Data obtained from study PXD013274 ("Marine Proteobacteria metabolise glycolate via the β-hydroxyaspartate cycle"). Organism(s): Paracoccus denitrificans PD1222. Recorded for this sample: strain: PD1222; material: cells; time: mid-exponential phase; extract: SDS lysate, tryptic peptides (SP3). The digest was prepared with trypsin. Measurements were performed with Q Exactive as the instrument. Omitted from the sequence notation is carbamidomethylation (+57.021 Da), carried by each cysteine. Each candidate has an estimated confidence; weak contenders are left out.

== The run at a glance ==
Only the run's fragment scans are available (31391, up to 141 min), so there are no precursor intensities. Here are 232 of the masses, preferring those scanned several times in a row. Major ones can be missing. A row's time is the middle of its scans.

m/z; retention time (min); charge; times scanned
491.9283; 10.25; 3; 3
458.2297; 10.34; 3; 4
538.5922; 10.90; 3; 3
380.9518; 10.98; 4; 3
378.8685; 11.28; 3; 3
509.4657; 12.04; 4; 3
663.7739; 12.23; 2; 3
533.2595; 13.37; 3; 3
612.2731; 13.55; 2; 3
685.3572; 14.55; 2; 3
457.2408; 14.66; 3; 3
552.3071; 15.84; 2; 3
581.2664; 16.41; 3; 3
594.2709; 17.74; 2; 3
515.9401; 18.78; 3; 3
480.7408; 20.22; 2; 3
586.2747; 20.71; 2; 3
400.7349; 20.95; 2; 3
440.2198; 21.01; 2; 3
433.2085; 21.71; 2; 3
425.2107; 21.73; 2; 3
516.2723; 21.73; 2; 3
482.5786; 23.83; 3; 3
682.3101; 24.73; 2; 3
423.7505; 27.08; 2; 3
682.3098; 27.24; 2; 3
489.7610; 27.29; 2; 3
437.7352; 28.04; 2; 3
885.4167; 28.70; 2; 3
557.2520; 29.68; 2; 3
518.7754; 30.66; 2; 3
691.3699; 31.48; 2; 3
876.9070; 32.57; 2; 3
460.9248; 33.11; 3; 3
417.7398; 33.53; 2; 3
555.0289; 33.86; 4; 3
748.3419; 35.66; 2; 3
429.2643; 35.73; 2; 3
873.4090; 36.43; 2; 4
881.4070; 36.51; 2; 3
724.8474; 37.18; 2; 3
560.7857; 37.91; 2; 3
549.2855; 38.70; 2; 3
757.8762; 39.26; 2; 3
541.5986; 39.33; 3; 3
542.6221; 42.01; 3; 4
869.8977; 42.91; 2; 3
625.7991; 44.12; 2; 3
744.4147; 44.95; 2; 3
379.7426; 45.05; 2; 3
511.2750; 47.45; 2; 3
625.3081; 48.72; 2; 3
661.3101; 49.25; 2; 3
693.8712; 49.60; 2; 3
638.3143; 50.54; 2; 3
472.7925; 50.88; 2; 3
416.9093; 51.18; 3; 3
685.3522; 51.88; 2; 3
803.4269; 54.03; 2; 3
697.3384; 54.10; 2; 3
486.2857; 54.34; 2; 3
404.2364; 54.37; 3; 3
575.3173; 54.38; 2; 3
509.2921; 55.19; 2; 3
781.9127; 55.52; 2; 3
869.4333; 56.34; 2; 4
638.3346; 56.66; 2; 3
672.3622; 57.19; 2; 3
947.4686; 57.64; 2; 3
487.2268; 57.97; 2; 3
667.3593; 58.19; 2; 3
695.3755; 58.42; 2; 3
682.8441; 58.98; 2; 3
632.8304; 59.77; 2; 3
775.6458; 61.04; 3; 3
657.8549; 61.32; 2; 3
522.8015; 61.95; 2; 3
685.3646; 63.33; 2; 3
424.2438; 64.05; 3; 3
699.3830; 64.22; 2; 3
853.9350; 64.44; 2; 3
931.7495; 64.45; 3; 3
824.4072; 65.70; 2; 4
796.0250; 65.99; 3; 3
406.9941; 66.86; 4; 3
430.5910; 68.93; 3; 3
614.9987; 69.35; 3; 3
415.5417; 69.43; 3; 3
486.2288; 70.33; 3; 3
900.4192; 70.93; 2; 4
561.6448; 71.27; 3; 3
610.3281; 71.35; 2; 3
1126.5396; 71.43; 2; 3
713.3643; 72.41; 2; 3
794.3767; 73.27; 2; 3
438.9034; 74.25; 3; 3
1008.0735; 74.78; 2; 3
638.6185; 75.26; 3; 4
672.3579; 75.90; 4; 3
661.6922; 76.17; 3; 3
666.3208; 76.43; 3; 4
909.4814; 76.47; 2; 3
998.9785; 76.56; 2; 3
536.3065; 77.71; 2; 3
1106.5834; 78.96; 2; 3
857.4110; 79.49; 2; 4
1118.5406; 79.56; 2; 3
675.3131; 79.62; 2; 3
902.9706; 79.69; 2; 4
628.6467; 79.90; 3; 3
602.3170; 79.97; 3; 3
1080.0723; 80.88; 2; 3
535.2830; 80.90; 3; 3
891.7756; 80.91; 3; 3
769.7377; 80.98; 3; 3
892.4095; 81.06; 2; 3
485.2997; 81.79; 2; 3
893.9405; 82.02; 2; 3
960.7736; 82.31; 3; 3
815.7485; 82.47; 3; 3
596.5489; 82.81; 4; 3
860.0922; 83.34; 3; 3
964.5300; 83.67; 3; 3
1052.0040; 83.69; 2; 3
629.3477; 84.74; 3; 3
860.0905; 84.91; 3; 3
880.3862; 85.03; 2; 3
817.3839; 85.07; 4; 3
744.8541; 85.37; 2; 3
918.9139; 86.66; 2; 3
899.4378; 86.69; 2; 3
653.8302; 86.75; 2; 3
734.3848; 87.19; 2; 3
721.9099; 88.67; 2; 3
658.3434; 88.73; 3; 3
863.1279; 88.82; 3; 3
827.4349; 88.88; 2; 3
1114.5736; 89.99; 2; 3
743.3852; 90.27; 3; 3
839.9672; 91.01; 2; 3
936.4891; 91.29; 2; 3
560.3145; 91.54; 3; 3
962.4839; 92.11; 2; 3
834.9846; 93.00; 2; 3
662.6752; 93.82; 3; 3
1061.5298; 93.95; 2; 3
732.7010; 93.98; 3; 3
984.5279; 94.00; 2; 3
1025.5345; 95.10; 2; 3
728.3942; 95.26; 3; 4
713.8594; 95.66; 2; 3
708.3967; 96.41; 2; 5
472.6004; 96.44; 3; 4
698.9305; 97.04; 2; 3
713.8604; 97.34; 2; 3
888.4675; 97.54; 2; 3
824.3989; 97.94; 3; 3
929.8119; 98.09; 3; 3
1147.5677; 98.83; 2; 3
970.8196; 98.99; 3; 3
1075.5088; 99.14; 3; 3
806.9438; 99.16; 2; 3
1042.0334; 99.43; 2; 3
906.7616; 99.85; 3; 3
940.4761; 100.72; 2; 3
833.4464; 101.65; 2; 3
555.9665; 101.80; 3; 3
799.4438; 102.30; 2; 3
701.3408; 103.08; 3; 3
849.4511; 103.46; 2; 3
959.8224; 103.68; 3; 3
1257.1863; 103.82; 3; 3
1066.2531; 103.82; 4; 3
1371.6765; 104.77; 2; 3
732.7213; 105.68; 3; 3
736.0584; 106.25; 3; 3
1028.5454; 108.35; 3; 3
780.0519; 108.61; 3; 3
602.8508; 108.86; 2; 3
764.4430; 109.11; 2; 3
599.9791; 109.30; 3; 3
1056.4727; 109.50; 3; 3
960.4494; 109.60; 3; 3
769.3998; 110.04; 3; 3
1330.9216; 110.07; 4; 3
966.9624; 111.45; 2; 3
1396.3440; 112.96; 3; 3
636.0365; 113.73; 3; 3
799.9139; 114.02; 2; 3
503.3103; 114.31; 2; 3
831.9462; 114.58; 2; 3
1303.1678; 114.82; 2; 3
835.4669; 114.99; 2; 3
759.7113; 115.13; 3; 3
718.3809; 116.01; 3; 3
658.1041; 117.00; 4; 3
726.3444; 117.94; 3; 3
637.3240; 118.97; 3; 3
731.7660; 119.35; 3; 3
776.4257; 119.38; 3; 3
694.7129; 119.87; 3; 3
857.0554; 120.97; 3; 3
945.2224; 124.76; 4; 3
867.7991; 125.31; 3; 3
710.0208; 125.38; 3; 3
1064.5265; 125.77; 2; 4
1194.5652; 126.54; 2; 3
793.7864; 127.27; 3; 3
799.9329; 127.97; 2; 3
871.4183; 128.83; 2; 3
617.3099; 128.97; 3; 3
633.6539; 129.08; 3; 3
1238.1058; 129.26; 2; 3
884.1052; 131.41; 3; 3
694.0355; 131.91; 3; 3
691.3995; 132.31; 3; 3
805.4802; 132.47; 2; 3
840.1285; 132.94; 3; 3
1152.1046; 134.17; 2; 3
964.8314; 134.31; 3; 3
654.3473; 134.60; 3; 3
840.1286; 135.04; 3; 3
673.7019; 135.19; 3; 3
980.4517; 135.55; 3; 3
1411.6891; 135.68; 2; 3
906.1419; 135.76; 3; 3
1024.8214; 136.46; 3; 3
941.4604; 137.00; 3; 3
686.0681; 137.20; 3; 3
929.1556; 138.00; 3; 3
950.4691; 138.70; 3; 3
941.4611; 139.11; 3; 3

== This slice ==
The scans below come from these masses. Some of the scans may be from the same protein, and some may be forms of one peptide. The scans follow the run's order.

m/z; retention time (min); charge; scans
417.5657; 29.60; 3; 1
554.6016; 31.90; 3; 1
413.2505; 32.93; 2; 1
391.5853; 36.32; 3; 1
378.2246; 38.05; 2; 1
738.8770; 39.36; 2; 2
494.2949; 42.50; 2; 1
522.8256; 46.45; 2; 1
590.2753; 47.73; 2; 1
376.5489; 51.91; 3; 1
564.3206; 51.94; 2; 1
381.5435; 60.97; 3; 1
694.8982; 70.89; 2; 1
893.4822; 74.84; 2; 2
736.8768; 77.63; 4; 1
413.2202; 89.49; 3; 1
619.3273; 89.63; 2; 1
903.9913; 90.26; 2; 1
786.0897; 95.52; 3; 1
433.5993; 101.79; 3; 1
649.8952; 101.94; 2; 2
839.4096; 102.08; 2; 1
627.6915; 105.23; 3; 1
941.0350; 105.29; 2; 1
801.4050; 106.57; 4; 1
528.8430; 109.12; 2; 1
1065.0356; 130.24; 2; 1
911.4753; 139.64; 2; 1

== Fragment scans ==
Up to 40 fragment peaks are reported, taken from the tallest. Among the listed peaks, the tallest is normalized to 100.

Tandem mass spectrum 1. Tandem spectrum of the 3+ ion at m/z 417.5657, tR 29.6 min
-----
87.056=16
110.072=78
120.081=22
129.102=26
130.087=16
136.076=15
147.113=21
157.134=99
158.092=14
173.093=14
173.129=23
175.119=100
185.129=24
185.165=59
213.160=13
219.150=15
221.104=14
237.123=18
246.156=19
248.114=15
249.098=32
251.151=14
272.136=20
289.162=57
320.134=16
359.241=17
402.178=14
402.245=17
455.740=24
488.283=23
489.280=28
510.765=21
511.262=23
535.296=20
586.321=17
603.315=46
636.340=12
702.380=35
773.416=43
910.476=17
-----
Candidates, best first:
1. LVQHAVDELAR - 0.99
Protein: Lipid A ABC exporter family, fused ATPase and inner membrane subunits (Pden_2002, A1B3K0)
Peak labels: 175.12 [y1] | 246.16 [y2] | 359.24 [y3] | 488.28 [y4] | 603.32 [y5] | 702.38 [y6] | 773.42 [y7] | 910.48 [y8] | 455.74 [y8^2+] | 213.16 [b2] | 158.09 [y1-NH3] | 510.77 [y9-H2O^2+] | 511.26 [y9-NH3^2+] | 185.17 [a2] | 157.13 [internal-LA-CO] | 185.13 [internal-LA] | 110.07 [Imm-H]

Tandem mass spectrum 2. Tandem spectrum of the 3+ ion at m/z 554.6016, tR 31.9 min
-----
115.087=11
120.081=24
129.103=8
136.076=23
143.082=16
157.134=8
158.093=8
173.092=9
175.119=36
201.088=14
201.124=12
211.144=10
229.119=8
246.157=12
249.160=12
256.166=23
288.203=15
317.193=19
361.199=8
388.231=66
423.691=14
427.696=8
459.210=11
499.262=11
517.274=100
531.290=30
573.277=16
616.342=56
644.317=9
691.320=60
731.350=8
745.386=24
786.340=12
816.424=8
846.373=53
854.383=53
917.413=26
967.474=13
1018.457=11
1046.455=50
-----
Candidates, best first:
1. FGRPDASDAEVEAAAR - 0.99
Protein: Lipid A ABC exporter family, fused ATPase and inner membrane subunits (Pden_2002, A1B3K0)
Peak labels: 175.12 [y1] | 246.16 [y2] | 317.19 [y3] | 388.23 [y4] | 517.27 [y5] | 616.34 [y6] | 745.39 [y7] | 816.42 [y8] | 361.20 [b3] | 573.28 [b5] | 644.32 [b6] | 731.35 [b7] | 846.37 [b8] | 423.69 [b8^2+] | 917.41 [b9] | 459.21 [b9^2+] | 1046.46 [b10] | 158.09 [y1-NH3] | 499.26 [y5-H2O] | 1018.46 [a10] | 115.09 [internal-AA-CO] | 143.08 [internal-AA] | 173.09 [internal-AE-CO] | 201.09 [internal-AE] | 201.12 [internal-EV-CO] | 229.12 [internal-EV] | 120.08 [Imm-F]

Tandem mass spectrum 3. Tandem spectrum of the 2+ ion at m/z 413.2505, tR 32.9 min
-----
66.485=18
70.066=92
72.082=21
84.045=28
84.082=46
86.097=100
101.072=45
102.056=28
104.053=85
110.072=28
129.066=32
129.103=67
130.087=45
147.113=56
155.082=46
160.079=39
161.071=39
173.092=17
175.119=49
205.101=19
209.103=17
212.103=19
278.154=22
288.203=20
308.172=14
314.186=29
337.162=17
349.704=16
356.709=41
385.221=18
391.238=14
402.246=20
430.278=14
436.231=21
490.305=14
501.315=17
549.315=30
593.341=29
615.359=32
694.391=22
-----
Candidates, best first:
1. LPNAAALR - 0.99
Protein: Aminotransferase, class V (Pden_0729, A1AZZ7)
Peak labels: 175.12 [y1] | 288.20 [y2] | 430.28 [y4] | 501.32 [y5] | 615.36 [y6] | 356.71 [y7^2+] | 70.07 [Imm-P] | 86.10 [Imm-L/I]

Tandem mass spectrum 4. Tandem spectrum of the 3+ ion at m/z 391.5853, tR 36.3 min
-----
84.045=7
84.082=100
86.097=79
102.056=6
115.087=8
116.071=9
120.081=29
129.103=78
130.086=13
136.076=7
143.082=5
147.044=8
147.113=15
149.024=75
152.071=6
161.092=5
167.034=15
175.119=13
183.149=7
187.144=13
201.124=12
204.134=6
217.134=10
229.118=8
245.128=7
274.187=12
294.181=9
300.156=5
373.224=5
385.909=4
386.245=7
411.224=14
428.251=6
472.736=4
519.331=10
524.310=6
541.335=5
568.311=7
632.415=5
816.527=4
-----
Candidates, best first:
1. KVEAIIKPFK - 0.99
Protein: Nitrogen regulatory protein P-II (Pden_4461, A1BAI1)
Peak labels: 147.11 [y1] | 294.18 [y2] | 519.33 [y4] | 632.42 [y5] | 428.25 [b4] | 541.34 [b5] | 129.10 [y1-H2O] | 130.09 [y1-NH3] | 373.22 [y3-H2O] | 411.22 [b4-NH3] | 524.31 [b5-NH3] | 385.91 [prec-NH3^3+] | 300.16 [internal-VEA] | 84.05 [Imm-E-H2O] | 84.08 [Imm-K-NH3] | 86.10 [Imm-L/I] | 102.06 [Imm-E] | 120.08 [Imm-F]

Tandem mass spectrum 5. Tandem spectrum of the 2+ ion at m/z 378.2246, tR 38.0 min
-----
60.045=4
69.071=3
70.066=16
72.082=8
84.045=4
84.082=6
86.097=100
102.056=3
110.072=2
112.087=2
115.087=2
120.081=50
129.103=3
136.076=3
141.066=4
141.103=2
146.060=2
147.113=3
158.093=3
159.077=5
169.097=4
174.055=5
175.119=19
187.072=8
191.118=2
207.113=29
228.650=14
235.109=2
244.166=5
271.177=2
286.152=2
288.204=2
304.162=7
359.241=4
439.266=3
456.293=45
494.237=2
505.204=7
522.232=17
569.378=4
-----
Candidates, best first:
1. ADIPALR - 0.45
2. ADIPAIR - 0.45
I/L variants: identical fragment masses.
Protein: Aminotransferase, class V (Pden_0729, A1AZZ7)
Peak labels for the first candidate: 175.12 [y1] | 288.20 [y2] | 359.24 [y3] | 456.29 [y4] | 228.65 [y4^2+] | 569.38 [y5] | 187.07 [b2] | 158.09 [y1-NH3] | 271.18 [y2-NH3] | 439.27 [y4-NH3] | 159.08 [a2] | 141.10 [internal-PA-CO] | 169.10 [internal-PA] | 70.07 [Imm-P] | 86.10 [Imm-L/I] | 112.09 [Imm-R-NH3]

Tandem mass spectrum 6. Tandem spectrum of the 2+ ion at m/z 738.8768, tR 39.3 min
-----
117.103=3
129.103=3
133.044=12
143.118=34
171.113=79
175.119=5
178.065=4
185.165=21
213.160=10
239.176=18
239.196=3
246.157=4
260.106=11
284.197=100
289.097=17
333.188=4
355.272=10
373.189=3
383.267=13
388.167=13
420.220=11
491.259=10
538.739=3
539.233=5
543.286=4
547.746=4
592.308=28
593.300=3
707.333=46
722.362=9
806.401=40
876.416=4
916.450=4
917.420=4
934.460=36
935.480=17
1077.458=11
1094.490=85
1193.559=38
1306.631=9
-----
Candidates, best first:
1. AVLVCQVDTASSAR - 0.99
Protein: Aminotransferase, class V (Pden_0729, A1AZZ7)
Peak labels: 175.12 [y1] | 246.16 [y2] | 333.19 [y3] | 420.22 [y4] | 491.26 [y5] | 592.31 [y6] | 707.33 [y7] | 806.40 [y8] | 934.46 [y9] | 1094.49 [y10] | 547.75 [y10^2+] | 1193.56 [y11] | 171.11 [b2] | 284.20 [b3] | 383.27 [b4] | 916.45 [y9-H2O] | 1077.46 [y10-NH3] | 538.74 [y10-H2O^2+] | 539.23 [y10-NH3^2+] | 143.12 [a2] | 355.27 [a4] | 185.17 [internal-VL-CO] | 213.16 [internal-VL] | 260.11 [internal-VC] | 289.10 [internal-CQ] | 373.19 [internal-LVC] | 388.17 [internal-VCQ] | 133.04 [Imm-C(cam)]

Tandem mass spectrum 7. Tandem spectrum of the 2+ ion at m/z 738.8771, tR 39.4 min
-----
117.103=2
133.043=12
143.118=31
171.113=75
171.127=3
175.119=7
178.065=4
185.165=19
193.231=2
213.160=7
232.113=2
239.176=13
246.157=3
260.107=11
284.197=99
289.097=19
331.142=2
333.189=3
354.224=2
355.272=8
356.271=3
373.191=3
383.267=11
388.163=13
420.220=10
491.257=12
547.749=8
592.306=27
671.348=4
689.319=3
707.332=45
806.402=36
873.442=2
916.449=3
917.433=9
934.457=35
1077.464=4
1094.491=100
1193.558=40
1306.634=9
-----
Same precursor as scan 6 and at about the same time. Recurring here: that scan's y5, y6, y7, y8, y9, y10, y10^2+ and y11.
Candidates, best first:
1. AVLVCQVDTASSAR - 0.99
Protein: Aminotransferase, class V (Pden_0729, A1AZZ7)
Peak labels: 175.12 [y1] | 246.16 [y2] | 333.19 [y3] | 420.22 [y4] | 491.26 [y5] | 592.31 [y6] | 707.33 [y7] | 806.40 [y8] | 934.46 [y9] | 1094.49 [y10] | 547.75 [y10^2+] | 1193.56 [y11] | 1306.63 [y12] | 171.11 [b2] | 284.20 [b3] | 383.27 [b4] | 689.32 [y7-H2O] | 916.45 [y9-H2O] | 917.43 [y9-NH3] | 1077.46 [y10-NH3] | 143.12 [a2] | 355.27 [a4] | 185.17 [internal-VL-CO] | 213.16 [internal-VL] | 232.11 [internal-VC-CO] | 260.11 [internal-VC] | 289.10 [internal-CQ] | 373.19 [internal-LVC] | 388.16 [internal-VCQ] | 133.04 [Imm-C(cam)]

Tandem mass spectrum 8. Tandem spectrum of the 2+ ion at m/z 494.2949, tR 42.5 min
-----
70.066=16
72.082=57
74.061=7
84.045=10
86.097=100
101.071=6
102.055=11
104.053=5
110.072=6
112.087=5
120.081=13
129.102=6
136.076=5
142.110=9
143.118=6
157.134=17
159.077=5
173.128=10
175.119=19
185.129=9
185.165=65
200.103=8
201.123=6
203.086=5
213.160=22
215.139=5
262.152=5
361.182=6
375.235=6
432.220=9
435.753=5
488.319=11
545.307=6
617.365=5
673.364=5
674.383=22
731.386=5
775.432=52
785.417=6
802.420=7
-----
Candidates, best first:
1. VLTGEIISR - 0.99
Protein: Lipid A ABC exporter family, fused ATPase and inner membrane subunits (Pden_2002, A1B3K0)
Peak labels: 175.12 [y1] | 262.15 [y2] | 375.24 [y3] | 488.32 [y4] | 617.37 [y5] | 674.38 [y6] | 775.43 [y7] | 213.16 [b2] | 435.75 [y8-H2O^2+] | 185.17 [a2] | 159.08 [internal-TG] | 173.13 [internal-IS-CO] | 201.12 [internal-IS] | 215.14 [internal-LT] | 72.08 [Imm-V] | 74.06 [Imm-T] | 84.05 [Imm-E-H2O] | 86.10 [Imm-L/I] | 102.06 [Imm-E] | 112.09 [Imm-R-NH3]

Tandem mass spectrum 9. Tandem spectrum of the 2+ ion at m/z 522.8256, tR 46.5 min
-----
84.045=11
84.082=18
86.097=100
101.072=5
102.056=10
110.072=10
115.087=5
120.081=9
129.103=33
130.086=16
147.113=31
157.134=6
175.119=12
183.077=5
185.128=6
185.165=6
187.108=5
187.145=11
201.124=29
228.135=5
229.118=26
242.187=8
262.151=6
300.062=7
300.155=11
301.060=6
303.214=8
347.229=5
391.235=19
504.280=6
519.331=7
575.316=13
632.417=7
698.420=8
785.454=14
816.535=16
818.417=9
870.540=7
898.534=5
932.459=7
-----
Relative to scan 4, this peptide measures about 128.10 Da lighter. The peaks in common include that scan's y1, y4 and y5. Moved by the same mass: that scan's b4 to 300.16 (b3 here).
Candidates, best first:
1. VEAIIKPFK - 0.99
Protein: Nitrogen regulatory protein P-II (Pden_4461, A1BAI1)
Peak labels: 147.11 [y1] | 391.24 [y3] | 519.33 [y4] | 632.42 [y5] | 816.54 [y7] | 229.12 [b2] | 300.16 [b3] | 898.53 [b8] | 129.10 [y1-H2O] | 130.09 [y1-NH3] | 201.12 [a2] | 870.54 [a8] | 157.13 [internal-AI-CO] | 185.13 [internal-AI] | 242.19 [internal-IK] | 84.05 [Imm-E-H2O] | 84.08 [Imm-K-NH3] | 86.10 [Imm-L/I] | 102.06 [Imm-E] | 120.08 [Imm-F]

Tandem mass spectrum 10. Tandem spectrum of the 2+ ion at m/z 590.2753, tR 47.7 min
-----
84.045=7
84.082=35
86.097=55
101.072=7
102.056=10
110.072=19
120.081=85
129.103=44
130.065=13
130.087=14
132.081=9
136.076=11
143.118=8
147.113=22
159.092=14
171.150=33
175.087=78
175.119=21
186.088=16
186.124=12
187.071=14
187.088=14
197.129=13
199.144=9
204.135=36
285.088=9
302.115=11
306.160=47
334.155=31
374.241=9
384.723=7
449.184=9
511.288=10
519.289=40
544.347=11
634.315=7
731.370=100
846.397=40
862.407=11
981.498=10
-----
Candidates, best first:
1. FWDPDSGTVR - 0.99
Protein: Lipid A ABC exporter family, fused ATPase and inner membrane subunits (Pden_2002, A1B3K0)
Peak labels: 175.12 [y1] | 519.29 [y5] | 634.32 [y6] | 731.37 [y7] | 846.40 [y8] | 334.16 [b2] | 449.18 [b3] | 306.16 [a2] | 302.12 [internal-WD] | 120.08 [Imm-F] | 159.09 [Imm-W]

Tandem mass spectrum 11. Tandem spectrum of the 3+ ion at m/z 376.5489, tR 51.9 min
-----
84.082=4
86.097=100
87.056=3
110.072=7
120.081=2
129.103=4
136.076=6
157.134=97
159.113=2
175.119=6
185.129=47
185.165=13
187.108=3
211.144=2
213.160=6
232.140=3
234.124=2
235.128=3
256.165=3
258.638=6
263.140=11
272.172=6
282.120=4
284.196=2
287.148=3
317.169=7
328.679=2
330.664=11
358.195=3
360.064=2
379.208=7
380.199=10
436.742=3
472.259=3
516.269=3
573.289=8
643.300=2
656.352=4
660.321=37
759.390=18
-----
Candidates, best first:
1. ALALVSGHFGR - 0.99
Protein: Aminotransferase, class V (Pden_0729, A1AZZ7)
Peak labels: 175.12 [y1] | 232.14 [y2] | 379.21 [y3] | 516.27 [y4] | 258.64 [y4^2+] | 573.29 [y5] | 287.15 [y5^2+] | 660.32 [y6] | 330.66 [y6^2+] | 759.39 [y7] | 380.20 [y7^2+] | 436.74 [y8^2+] | 472.26 [y9^2+] | 185.13 [b2] | 256.17 [b3] | 643.30 [y6-NH3] | 157.13 [a2] | 159.11 [internal-VS-CO] | 185.17 [internal-LV-CO] | 187.11 [internal-VS] | 213.16 [internal-LV] | 282.12 [internal-SGH] | 284.20 [internal-ALV] | 86.10 [Imm-L/I] | 110.07 [Imm-H] | 120.08 [Imm-F]

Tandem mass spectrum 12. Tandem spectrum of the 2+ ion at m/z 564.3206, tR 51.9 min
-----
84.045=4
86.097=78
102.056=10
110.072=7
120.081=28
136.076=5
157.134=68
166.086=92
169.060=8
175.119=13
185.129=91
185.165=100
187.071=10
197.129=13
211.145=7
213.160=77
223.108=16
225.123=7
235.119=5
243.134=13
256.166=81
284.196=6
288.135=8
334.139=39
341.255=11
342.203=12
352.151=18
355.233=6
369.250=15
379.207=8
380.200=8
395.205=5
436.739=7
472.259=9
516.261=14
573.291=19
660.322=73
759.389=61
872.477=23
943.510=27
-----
The same neutral mass as scan 11, in a different charge state and at about the same time. Shared peaks include that scan's y3, y4, y5, y6, y7, y7^2+, y8^2+ and y9^2+.
Candidates, best first:
1. ALALVSGHFGR - 0.99
Protein: Aminotransferase, class V (Pden_0729, A1AZZ7)
Peak labels: 175.12 [y1] | 379.21 [y3] | 516.26 [y4] | 573.29 [y5] | 660.32 [y6] | 759.39 [y7] | 380.20 [y7^2+] | 872.48 [y8] | 436.74 [y8^2+] | 943.51 [y9] | 472.26 [y9^2+] | 185.13 [b2] | 256.17 [b3] | 369.25 [b4] | 157.13 [a2] | 341.26 [a4] | 185.17 [internal-LV-CO] | 213.16 [internal-LV] | 284.20 [internal-ALV] | 86.10 [Imm-L/I] | 110.07 [Imm-H] | 120.08 [Imm-F]

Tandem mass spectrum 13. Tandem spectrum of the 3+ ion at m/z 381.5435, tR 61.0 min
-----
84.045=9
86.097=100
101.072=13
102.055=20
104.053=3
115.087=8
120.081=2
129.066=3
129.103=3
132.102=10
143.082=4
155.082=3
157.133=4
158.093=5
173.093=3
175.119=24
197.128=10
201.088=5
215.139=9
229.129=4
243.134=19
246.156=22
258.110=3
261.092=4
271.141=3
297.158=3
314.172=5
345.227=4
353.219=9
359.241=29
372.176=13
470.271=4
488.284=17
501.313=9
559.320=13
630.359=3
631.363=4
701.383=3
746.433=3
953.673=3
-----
Candidates, best first:
1. GALEAAAAEIAR - 0.99
Protein: Aminotransferase, class V (Pden_0729, A1AZZ7)
Peak labels: 175.12 [y1] | 246.16 [y2] | 359.24 [y3] | 488.28 [y4] | 559.32 [y5] | 630.36 [y6] | 129.07 [b2] | 158.09 [y1-NH3] | 229.13 [y2-NH3] | 470.27 [y4-H2O] | 101.07 [a2] | 115.09 [internal-AA-CO] | 143.08 [internal-AA] | 173.09 [internal-EA-CO] | 201.09 [internal-EA] | 215.14 [internal-LE-CO] | 243.13 [internal-LE] | 314.17 [internal-ALE] | 84.05 [Imm-E-H2O] | 86.10 [Imm-L/I] | 102.06 [Imm-E]

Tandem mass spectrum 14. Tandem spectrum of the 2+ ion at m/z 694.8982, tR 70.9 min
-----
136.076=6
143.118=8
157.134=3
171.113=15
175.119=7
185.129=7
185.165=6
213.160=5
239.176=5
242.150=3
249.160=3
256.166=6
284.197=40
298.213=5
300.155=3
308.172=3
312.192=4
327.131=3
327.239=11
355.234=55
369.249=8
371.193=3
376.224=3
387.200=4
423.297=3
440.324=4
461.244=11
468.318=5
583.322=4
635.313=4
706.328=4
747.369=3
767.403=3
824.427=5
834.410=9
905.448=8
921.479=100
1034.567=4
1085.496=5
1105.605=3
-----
Candidates, best first:
1. AVLAIPGPSPVPDR - 0.99
Protein: Aminotransferase, class V (Pden_0729, A1AZZ7)
Peak labels: 175.12 [y1] | 387.20 [y3] | 583.32 [y5] | 767.40 [y7] | 824.43 [y8] | 921.48 [y9] | 461.24 [y9^2+] | 1034.57 [y10] | 1105.61 [y11] | 171.11 [b2] | 284.20 [b3] | 355.23 [b4] | 468.32 [b5] | 143.12 [a2] | 327.24 [a4] | 440.32 [a5] | 157.13 [internal-LA-CO] | 185.13 [internal-LA] | 185.17 [internal-VL-CO] | 213.16 [internal-VL] | 298.21 [internal-LAI]

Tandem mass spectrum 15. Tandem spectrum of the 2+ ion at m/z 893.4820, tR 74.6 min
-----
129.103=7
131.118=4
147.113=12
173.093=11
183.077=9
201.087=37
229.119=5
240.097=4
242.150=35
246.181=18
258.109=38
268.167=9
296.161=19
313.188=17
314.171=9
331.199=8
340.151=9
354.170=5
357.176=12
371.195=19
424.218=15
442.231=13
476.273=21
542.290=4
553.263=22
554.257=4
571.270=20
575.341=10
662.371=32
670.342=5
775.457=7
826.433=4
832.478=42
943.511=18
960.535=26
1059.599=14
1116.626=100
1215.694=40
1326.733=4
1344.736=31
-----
Candidates, best first:
1. EALQEVGVQGLSVTEVK - 0.99
Protein: Nitrogen regulatory protein P-II (Pden_4461, A1BAI1)
Peak labels: 147.11 [y1] | 246.18 [y2] | 476.27 [y4] | 575.34 [y5] | 662.37 [y6] | 775.46 [y7] | 832.48 [y8] | 960.54 [y9] | 1059.60 [y10] | 1116.63 [y11] | 1215.69 [y12] | 1344.74 [y13] | 201.09 [b2] | 314.17 [b3] | 442.23 [b4] | 571.27 [b5] | 670.34 [b6] | 826.43 [b8] | 129.10 [y1-H2O] | 943.51 [y9-NH3] | 1326.73 [y13-H2O] | 183.08 [b2-H2O] | 296.16 [b3-H2O] | 424.22 [b4-H2O] | 553.26 [b5-H2O] | 173.09 [a2] | 229.12 [internal-EV] | 240.10 [internal-QE-H2O] | 242.15 [internal-LQ] | 258.11 [internal-QE] | 313.19 [internal-ALQ] | 357.18 [internal-QEV] | 371.20 [internal-LQE]

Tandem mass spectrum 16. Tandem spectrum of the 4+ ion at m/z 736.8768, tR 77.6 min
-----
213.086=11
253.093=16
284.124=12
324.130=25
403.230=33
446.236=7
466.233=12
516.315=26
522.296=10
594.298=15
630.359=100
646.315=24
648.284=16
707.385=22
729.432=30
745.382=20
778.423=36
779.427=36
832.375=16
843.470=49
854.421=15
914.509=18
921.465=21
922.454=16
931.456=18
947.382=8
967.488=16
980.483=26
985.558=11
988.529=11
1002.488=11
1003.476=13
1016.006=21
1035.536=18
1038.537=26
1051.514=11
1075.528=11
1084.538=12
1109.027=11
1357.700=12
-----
Candidates, best first:
1. LAGTAGHVAPYIGNGHAGWEAANVNLLDR - 0.90
Protein: Aminotransferase, class V (Pden_0729, A1AZZ7)
Peak labels: 403.23 [y3] | 516.32 [y4] | 630.36 [y5] | 729.43 [y6] | 843.47 [y7] | 914.51 [y8] | 985.56 [y9] | 1357.70 [y12] | 707.39 [b8] | 778.42 [b9] | 1038.54 [b11] | 980.48 [b20^2+] | 1016.01 [b21^2+] | 1051.51 [b22^2+] | 1075.53 [y20-NH3^2+]

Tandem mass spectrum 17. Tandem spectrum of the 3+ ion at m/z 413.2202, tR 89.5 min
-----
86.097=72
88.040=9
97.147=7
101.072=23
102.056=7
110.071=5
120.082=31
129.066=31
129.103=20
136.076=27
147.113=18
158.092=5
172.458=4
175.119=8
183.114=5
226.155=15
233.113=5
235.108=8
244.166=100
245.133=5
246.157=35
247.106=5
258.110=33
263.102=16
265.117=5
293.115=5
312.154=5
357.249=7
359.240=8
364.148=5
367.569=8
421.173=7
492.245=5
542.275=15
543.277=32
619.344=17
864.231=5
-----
Candidates, best first:
1. GAEYVVDFLPK - 0.99
Protein: Nitrogen regulatory protein P-II (Pden_4461, A1BAI1)
Peak labels: 147.11 [y1] | 244.17 [y2] | 357.25 [y3] | 619.34 [y5] | 129.07 [b2] | 258.11 [b3] | 421.17 [b4] | 129.10 [y1-H2O] | 226.16 [y2-H2O] | 101.07 [a2] | 235.11 [internal-DF-CO] | 263.10 [internal-DF] | 265.12 [internal-EY-CO] | 293.12 [internal-EY] | 364.15 [internal-AEY] | 86.10 [Imm-L/I] | 88.04 [Imm-D] | 102.06 [Imm-E] | 120.08 [Imm-F] | 136.08 [Imm-Y]

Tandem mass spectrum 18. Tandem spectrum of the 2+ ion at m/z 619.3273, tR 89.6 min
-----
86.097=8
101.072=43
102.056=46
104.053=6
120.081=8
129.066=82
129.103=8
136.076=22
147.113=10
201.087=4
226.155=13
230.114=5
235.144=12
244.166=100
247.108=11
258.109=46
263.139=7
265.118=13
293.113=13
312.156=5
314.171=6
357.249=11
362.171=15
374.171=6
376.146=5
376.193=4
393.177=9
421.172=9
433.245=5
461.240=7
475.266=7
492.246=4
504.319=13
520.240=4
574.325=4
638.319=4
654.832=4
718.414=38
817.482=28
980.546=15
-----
Same neutral mass as scan 17, at another charge and at about the same time. Recurring here: that scan's b2, b3, b4, y1, y2 and y3.
Candidates, best first:
1. GAEYVVDFLPK - 0.99
Protein: Nitrogen regulatory protein P-II (Pden_4461, A1BAI1)
Peak labels: 147.11 [y1] | 244.17 [y2] | 357.25 [y3] | 504.32 [y4] | 718.41 [y6] | 817.48 [y7] | 980.55 [y8] | 129.07 [b2] | 258.11 [b3] | 421.17 [b4] | 520.24 [b5] | 129.10 [y1-H2O] | 226.16 [y2-H2O] | 101.07 [a2] | 230.11 [a3] | 393.18 [a4] | 492.25 [a5] | 201.09 [internal-AE] | 235.14 [internal-YV-CO] | 263.14 [internal-YV] | 265.12 [internal-EY-CO] | 293.11 [internal-EY] | 314.17 [internal-VVD] | 362.17 [internal-VDF] | 461.24 [internal-VVDF] | 86.10 [Imm-L/I] | 102.06 [Imm-E] | 120.08 [Imm-F] | 136.08 [Imm-Y]

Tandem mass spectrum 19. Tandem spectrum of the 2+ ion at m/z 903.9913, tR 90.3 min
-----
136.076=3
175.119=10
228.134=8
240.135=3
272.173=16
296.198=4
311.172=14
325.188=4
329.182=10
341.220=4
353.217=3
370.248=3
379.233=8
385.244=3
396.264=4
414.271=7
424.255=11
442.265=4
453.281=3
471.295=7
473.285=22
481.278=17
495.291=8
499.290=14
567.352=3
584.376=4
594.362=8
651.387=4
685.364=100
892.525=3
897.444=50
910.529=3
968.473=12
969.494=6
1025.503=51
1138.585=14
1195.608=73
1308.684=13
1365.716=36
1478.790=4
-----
Candidates, best first:
1. AGVTLGIGLGAPDPDNALR - 0.99
Protein: Aminotransferase, class V (Pden_0729, A1AZZ7)
Peak labels: 175.12 [y1] | 473.29 [y4] | 685.36 [y6] | 897.44 [y8] | 968.47 [y9] | 1025.50 [y10] | 1138.59 [y11] | 1195.61 [y12] | 1308.68 [y13] | 1365.72 [y14] | 1478.79 [y15] | 228.13 [b3] | 329.18 [b4] | 442.27 [b5] | 499.29 [b6] | 910.53 [b11] | 311.17 [b4-H2O] | 424.26 [b5-H2O] | 481.28 [b6-H2O] | 594.36 [b7-H2O] | 651.39 [b8-H2O] | 892.53 [b11-H2O] | 414.27 [a5] | 471.30 [a6] | 341.22 [internal-LGIG] | 385.24 [internal-TLGI]

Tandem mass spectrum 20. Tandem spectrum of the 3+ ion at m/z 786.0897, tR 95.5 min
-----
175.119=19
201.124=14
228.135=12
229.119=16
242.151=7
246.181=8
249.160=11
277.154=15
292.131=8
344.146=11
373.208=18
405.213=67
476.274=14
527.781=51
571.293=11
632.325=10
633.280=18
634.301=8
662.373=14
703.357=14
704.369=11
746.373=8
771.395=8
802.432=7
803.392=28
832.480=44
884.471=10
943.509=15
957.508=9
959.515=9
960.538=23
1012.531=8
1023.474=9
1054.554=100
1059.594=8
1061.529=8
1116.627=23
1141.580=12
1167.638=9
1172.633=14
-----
Against scan 15, this peptide measures about 570.30 Da heavier. Shared peaks include that scan's y2, y4, y6, y8, y9 and y11. Shifted by that mass: that scan's b2 to 771.40 (b7 here), b3 to 884.47 (b8 here), b4 to 1012.53 (b9 here), b5 to 1141.58 (b10 here).
Candidates, best first:
1. LDDVKEALQEVGVQGLSVTEVK - 0.99
Protein: Nitrogen regulatory protein P-II (Pden_4461, A1BAI1)
Peak labels: 246.18 [y2] | 476.27 [y4] | 662.37 [y6] | 832.48 [y8] | 960.54 [y9] | 1116.63 [y11] | 229.12 [b2] | 344.15 [b3] | 771.40 [b7] | 884.47 [b8] | 1012.53 [b9] | 1141.58 [b10] | 571.29 [b10^2+] | 943.51 [y9-NH3] | 277.15 [b5-H2O^2+] | 201.12 [a2]

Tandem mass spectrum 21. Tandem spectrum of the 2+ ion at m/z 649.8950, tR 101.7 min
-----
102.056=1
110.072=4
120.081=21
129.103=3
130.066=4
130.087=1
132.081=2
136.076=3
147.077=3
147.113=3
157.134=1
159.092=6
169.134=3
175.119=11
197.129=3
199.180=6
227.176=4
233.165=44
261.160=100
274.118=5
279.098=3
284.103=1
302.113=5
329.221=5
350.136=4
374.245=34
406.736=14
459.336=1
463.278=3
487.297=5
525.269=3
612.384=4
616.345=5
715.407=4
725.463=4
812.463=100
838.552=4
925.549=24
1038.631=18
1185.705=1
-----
Candidates, best first:
1. IFILPVEQAIR - 0.99
Protein: Nitrogen regulatory protein P-II (Pden_4461, A1BAI1)
Peak labels: 175.12 [y1] | 487.30 [y4] | 616.35 [y5] | 715.41 [y6] | 812.46 [y7] | 406.74 [y7^2+] | 925.55 [y8] | 463.28 [y8^2+] | 1038.63 [y9] | 1185.71 [y10] | 261.16 [b2] | 374.25 [b3] | 233.17 [a2] | 169.13 [internal-PV-CO] | 197.13 [internal-PV] | 199.18 [internal-IL-CO] | 227.18 [internal-IL] | 525.27 [internal-PVEQA] | 102.06 [Imm-E] | 120.08 [Imm-F]
Looks chimeric with: YDALILPIAGVR [z=2] - 279.10 [b2] | 350.14 [b3] | 612.38 [y6] | 725.46 [y7] | 838.55 [y8]

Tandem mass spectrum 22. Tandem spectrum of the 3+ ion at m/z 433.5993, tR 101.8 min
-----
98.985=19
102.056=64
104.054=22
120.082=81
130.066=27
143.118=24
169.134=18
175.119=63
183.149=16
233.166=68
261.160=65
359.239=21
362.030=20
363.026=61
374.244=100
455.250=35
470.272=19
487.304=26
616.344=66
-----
The same neutral mass as scan 21, in a different charge state and at about the same time. Recurring here: that scan's b2, b3, y1, y4 and y5.
Candidates, best first:
1. IFILPVEQAIR - 0.99
Protein: Nitrogen regulatory protein P-II (Pden_4461, A1BAI1)
Peak labels: 175.12 [y1] | 359.24 [y3] | 487.30 [y4] | 616.34 [y5] | 261.16 [b2] | 374.24 [b3] | 470.27 [y4-NH3] | 233.17 [a2] | 102.06 [Imm-E] | 120.08 [Imm-F]

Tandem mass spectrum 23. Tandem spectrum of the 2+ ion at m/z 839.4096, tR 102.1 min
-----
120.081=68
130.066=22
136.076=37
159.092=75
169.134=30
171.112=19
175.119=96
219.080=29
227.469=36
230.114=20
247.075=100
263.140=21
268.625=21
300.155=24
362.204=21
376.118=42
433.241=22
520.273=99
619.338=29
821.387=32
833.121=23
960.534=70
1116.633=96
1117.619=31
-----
Candidates, best first:
1. MDEWGVDLLVSASQK - 0.99
Protein: Aminotransferase, class V (Pden_0729, A1AZZ7)
Peak labels: 362.20 [y3] | 433.24 [y4] | 520.27 [y5] | 619.34 [y6] | 960.53 [y9] | 1116.63 [y11] | 247.08 [b2] | 376.12 [b3] | 219.08 [a2] | 159.09 [Imm-W]

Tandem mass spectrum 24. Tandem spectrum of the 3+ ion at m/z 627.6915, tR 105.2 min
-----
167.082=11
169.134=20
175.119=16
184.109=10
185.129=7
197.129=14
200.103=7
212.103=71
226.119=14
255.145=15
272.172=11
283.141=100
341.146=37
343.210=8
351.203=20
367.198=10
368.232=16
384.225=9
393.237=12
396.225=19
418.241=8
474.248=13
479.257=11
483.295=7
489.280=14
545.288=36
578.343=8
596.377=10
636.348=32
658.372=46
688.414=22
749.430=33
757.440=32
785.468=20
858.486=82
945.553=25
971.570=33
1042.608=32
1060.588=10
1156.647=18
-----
Candidates, best first:
1. QAIALVPQDPVIFAATAR - 0.99
Protein: Lipid A ABC exporter family, fused ATPase and inner membrane subunits (Pden_2002, A1B3K0)
Peak labels: 175.12 [y1] | 418.24 [y4] | 489.28 [y5] | 636.35 [y6] | 749.43 [y7] | 945.55 [y9] | 1060.59 [y10] | 200.10 [b2] | 384.23 [b4] | 596.38 [b6] | 367.20 [b4-NH3]

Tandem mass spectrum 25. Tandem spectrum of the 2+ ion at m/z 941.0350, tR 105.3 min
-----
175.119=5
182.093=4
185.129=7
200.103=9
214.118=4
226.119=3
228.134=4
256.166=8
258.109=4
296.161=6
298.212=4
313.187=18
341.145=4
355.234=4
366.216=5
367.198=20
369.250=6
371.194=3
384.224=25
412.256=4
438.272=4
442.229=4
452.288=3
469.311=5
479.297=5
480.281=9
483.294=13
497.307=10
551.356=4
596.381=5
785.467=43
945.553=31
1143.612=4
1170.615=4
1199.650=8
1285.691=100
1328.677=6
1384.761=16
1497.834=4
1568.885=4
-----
Same neutral mass as scan 24, in a different charge state and at about the same time. Recurring here: that scan's b2, b4, b6, y1 and y9.
Candidates, best first:
1. QAIALVPQDPVIFAATAR - 0.90
Protein: Lipid A ABC exporter family, fused ATPase and inner membrane subunits (Pden_2002, A1B3K0)
Peak labels: 175.12 [y1] | 945.55 [y9] | 1285.69 [y12] | 1384.76 [y13] | 1497.83 [y14] | 1568.89 [y15] | 200.10 [b2] | 313.19 [b3] | 384.22 [b4] | 497.31 [b5] | 596.38 [b6] | 182.09 [b2-H2O] | 296.16 [b3-NH3] | 366.22 [b4-H2O] | 367.20 [b4-NH3] | 479.30 [b5-H2O] | 480.28 [b5-NH3] | 469.31 [a5] | 185.13 [internal-AI] | 226.12 [internal-PQ] | 256.17 [internal-AIA] | 298.21 [internal-IAL] | 341.15 [internal-PQD] | 369.25 [internal-AIAL] | 438.27 [internal-LVPQ]
Looks chimeric with: LGEAALEGLEDPPGIVFR [z=2] - 371.19 [b4] | 442.23 [b5] | 785.47 [y7] | 1199.65 [y11] | 1328.68 [y12]

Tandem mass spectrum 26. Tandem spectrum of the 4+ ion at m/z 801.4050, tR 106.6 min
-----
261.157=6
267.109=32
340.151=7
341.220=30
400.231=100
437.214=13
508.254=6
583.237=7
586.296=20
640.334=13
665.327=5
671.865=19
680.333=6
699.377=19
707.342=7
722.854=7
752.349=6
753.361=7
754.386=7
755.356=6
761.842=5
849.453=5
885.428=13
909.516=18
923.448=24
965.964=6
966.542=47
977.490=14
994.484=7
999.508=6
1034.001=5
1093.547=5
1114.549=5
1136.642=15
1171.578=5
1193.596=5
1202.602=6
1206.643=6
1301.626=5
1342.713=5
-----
Candidates, best first:
1. HEGLAQATWAALDHWGAGGHGIGPLIADPAGR - 0.90
Protein: Aminotransferase, class V (Pden_0729, A1AZZ7)
Peak labels: 400.23 [y4] | 586.30 [y6] | 699.38 [y7] | 909.52 [y9] | 966.54 [y10] | 1136.64 [y12] | 977.49 [y20^2+] | 267.11 [b2] | 437.21 [b4] | 508.25 [b5] | 707.34 [b7] | 994.48 [b9]

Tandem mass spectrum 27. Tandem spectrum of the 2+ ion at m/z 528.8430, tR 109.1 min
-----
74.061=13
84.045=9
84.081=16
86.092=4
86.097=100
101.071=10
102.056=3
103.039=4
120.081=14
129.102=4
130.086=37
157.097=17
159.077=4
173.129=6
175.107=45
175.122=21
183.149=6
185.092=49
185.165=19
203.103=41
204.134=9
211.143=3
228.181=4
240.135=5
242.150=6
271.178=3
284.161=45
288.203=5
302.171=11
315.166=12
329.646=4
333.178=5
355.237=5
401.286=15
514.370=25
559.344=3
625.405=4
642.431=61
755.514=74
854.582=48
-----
Candidates, best first:
1. TTVIQLLLR - 0.99
Protein: Lipid A ABC exporter family, fused ATPase and inner membrane subunits (Pden_2002, A1B3K0)
Peak labels: 175.12 [y1] | 288.20 [y2] | 401.29 [y3] | 514.37 [y4] | 642.43 [y5] | 755.51 [y6] | 854.58 [y7] | 203.10 [b2] | 302.17 [b3] | 271.18 [y2-NH3] | 625.41 [y5-NH3] | 185.09 [b2-H2O] | 284.16 [b3-H2O] | 74.06 [a1] | 175.11 [a2] | 242.15 [internal-IQ] | 355.24 [internal-IQL] | 84.05 [Imm-Q-NH3] | 86.10 [Imm-L/I] | 101.07 [Imm-Q]

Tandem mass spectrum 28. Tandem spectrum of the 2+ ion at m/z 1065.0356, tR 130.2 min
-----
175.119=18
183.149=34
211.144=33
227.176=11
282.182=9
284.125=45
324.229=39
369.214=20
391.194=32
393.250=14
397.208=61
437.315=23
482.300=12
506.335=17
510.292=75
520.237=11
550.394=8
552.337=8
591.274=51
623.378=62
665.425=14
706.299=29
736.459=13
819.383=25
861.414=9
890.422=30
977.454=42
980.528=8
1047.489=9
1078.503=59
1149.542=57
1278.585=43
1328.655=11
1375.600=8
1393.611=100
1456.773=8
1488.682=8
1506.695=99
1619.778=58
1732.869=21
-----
Candidates, best first:
1. DAPILLLDEATSALDAESER - 0.99
Protein: Lipid A ABC exporter family, fused ATPase and inner membrane subunits (Pden_2002, A1B3K0)
Peak labels: 175.12 [y1] | 391.19 [y3] | 520.24 [y4] | 591.27 [y5] | 706.30 [y6] | 819.38 [y7] | 890.42 [y8] | 977.45 [y9] | 1078.50 [y10] | 1149.54 [y11] | 1278.59 [y12] | 1393.61 [y13] | 1506.70 [y14] | 1619.78 [y15] | 1732.87 [y16] | 284.13 [b3] | 397.21 [b4] | 510.29 [b5] | 623.38 [b6] | 736.46 [b7] | 980.53 [b9] | 1375.60 [y13-H2O] | 1488.68 [y14-H2O] | 369.21 [a4] | 482.30 [a5] | 183.15 [internal-PI-CO] | 211.14 [internal-PI] | 227.18 [internal-IL] | 282.18 [internal-API] | 324.23 [internal-PIL] | 437.32 [internal-PILL] | 550.39 [internal-PILLL] | 665.43 [internal-PILLLD]

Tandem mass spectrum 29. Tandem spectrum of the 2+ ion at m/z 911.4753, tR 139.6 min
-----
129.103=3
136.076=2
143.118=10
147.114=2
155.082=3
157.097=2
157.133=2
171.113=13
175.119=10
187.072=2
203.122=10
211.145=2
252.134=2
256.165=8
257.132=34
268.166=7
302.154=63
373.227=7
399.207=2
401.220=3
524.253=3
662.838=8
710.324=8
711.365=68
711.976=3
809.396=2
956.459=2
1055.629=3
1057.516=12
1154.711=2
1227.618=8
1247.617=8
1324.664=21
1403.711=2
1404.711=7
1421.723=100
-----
Candidates, best first:
1. GLMVPPGLTFVWFSDR - 0.99
Protein: Aminotransferase, class V (Pden_0729, A1AZZ7)
Peak labels: 175.12 [y1] | 524.25 [y4] | 710.32 [y5] | 809.40 [y6] | 956.46 [y7] | 1057.52 [y8] | 1227.62 [y10] | 1324.66 [y11] | 662.84 [y11^2+] | 1421.72 [y12] | 711.37 [y12^2+] | 171.11 [b2] | 302.15 [b3] | 401.22 [b4] | 1403.71 [y12-H2O] | 1404.71 [y12-NH3] | 143.12 [a2] | 373.23 [a4] | 155.08 [internal-PG] | 252.13 [internal-PPG] | 268.17 [internal-PGL]

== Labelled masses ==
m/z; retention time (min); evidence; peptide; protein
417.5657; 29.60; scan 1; LVQHAVDELAR; Lipid A ABC exporter family, fused ATPase and inner membrane subunits (A1B3K0)
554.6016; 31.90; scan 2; FGRPDASDAEVEAAAR; Lipid A ABC exporter family, fused ATPase and inner membrane subunits (A1B3K0)
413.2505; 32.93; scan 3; LPNAAALR; Aminotransferase, class V (A1AZZ7)
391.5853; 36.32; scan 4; KVEAIIKPFK; Nitrogen regulatory protein P-II (A1BAI1)
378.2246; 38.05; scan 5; ADIPALR (I or L uncertain); Aminotransferase, class V (A1AZZ7)
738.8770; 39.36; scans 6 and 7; AVLVCQVDTASSAR; Aminotransferase, class V (A1AZZ7)
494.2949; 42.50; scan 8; VLTGEIISR; Lipid A ABC exporter family, fused ATPase and inner membrane subunits (A1B3K0)
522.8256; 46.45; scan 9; VEAIIKPFK; Nitrogen regulatory protein P-II (A1BAI1)
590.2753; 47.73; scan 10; FWDPDSGTVR; Lipid A ABC exporter family, fused ATPase and inner membrane subunits (A1B3K0)
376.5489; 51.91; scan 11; ALALVSGHFGR; Aminotransferase, class V (A1AZZ7)
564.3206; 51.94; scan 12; ALALVSGHFGR; Aminotransferase, class V (A1AZZ7)
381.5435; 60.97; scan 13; GALEAAAAEIAR; Aminotransferase, class V (A1AZZ7)
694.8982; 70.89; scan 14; AVLAIPGPSPVPDR; Aminotransferase, class V (A1AZZ7)
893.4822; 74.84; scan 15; EALQEVGVQGLSVTEVK; Nitrogen regulatory protein P-II (A1BAI1)
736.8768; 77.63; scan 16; LAGTAGHVAPYIGNGHAGWEAANVNLLDR; Aminotransferase, class V (A1AZZ7)
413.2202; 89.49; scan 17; GAEYVVDFLPK; Nitrogen regulatory protein P-II (A1BAI1)
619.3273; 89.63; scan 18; GAEYVVDFLPK; Nitrogen regulatory protein P-II (A1BAI1)
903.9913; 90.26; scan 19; AGVTLGIGLGAPDPDNALR; Aminotransferase, class V (A1AZZ7)
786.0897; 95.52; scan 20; LDDVKEALQEVGVQGLSVTEVK; Nitrogen regulatory protein P-II (A1BAI1)
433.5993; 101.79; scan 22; IFILPVEQAIR; Nitrogen regulatory protein P-II (A1BAI1)
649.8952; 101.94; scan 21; IFILPVEQAIR; Nitrogen regulatory protein P-II (A1BAI1)
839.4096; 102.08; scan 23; MDEWGVDLLVSASQK; Aminotransferase, class V (A1AZZ7)
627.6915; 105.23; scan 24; QAIALVPQDPVIFAATAR; Lipid A ABC exporter family, fused ATPase and inner membrane subunits (A1B3K0)
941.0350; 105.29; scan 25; QAIALVPQDPVIFAATAR; Lipid A ABC exporter family, fused ATPase and inner membrane subunits (A1B3K0)
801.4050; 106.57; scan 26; HEGLAQATWAALDHWGAGGHGIGPLIADPAGR; Aminotransferase, class V (A1AZZ7)
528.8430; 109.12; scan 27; TTVIQLLLR; Lipid A ABC exporter family, fused ATPase and inner membrane subunits (A1B3K0)
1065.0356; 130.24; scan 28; DAPILLLDEATSALDAESER; Lipid A ABC exporter family, fused ATPase and inner membrane subunits (A1B3K0)
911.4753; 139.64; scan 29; GLMVPPGLTFVWFSDR; Aminotransferase, class V (A1AZZ7)

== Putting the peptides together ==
- Scans 1, 2, 8, 10, 24, 25, 27 and 28: 7 peptides of Lipid A ABC exporter family, fused ATPase and inner membrane subunits (Pden_2002, A1B3K0). These scans cover residues 124-132, 392-410, 426-443, 448-463 and 506-536 of its 597 residues.
- Scans 3, 5, 6, 7, 11, 12, 13, 14, 16, 19, 23, 26 and 29: 11 peptides of Aminotransferase, class V (Pden_0729, A1AZZ7). These scans cover residues 8-21, 52-80, 84-94, 136-156, 181-211, 272-303, 312-319, 326-344 and 377-388 of its 390 residues.
- Scans 4, 9, 15, 17, 18, 20, 21 and 22: 6 peptides of Nitrogen regulatory protein P-II (Pden_4461, A1BAI1). These scans cover residues 3-34, 48-58 and 91-101 of its 112 residues.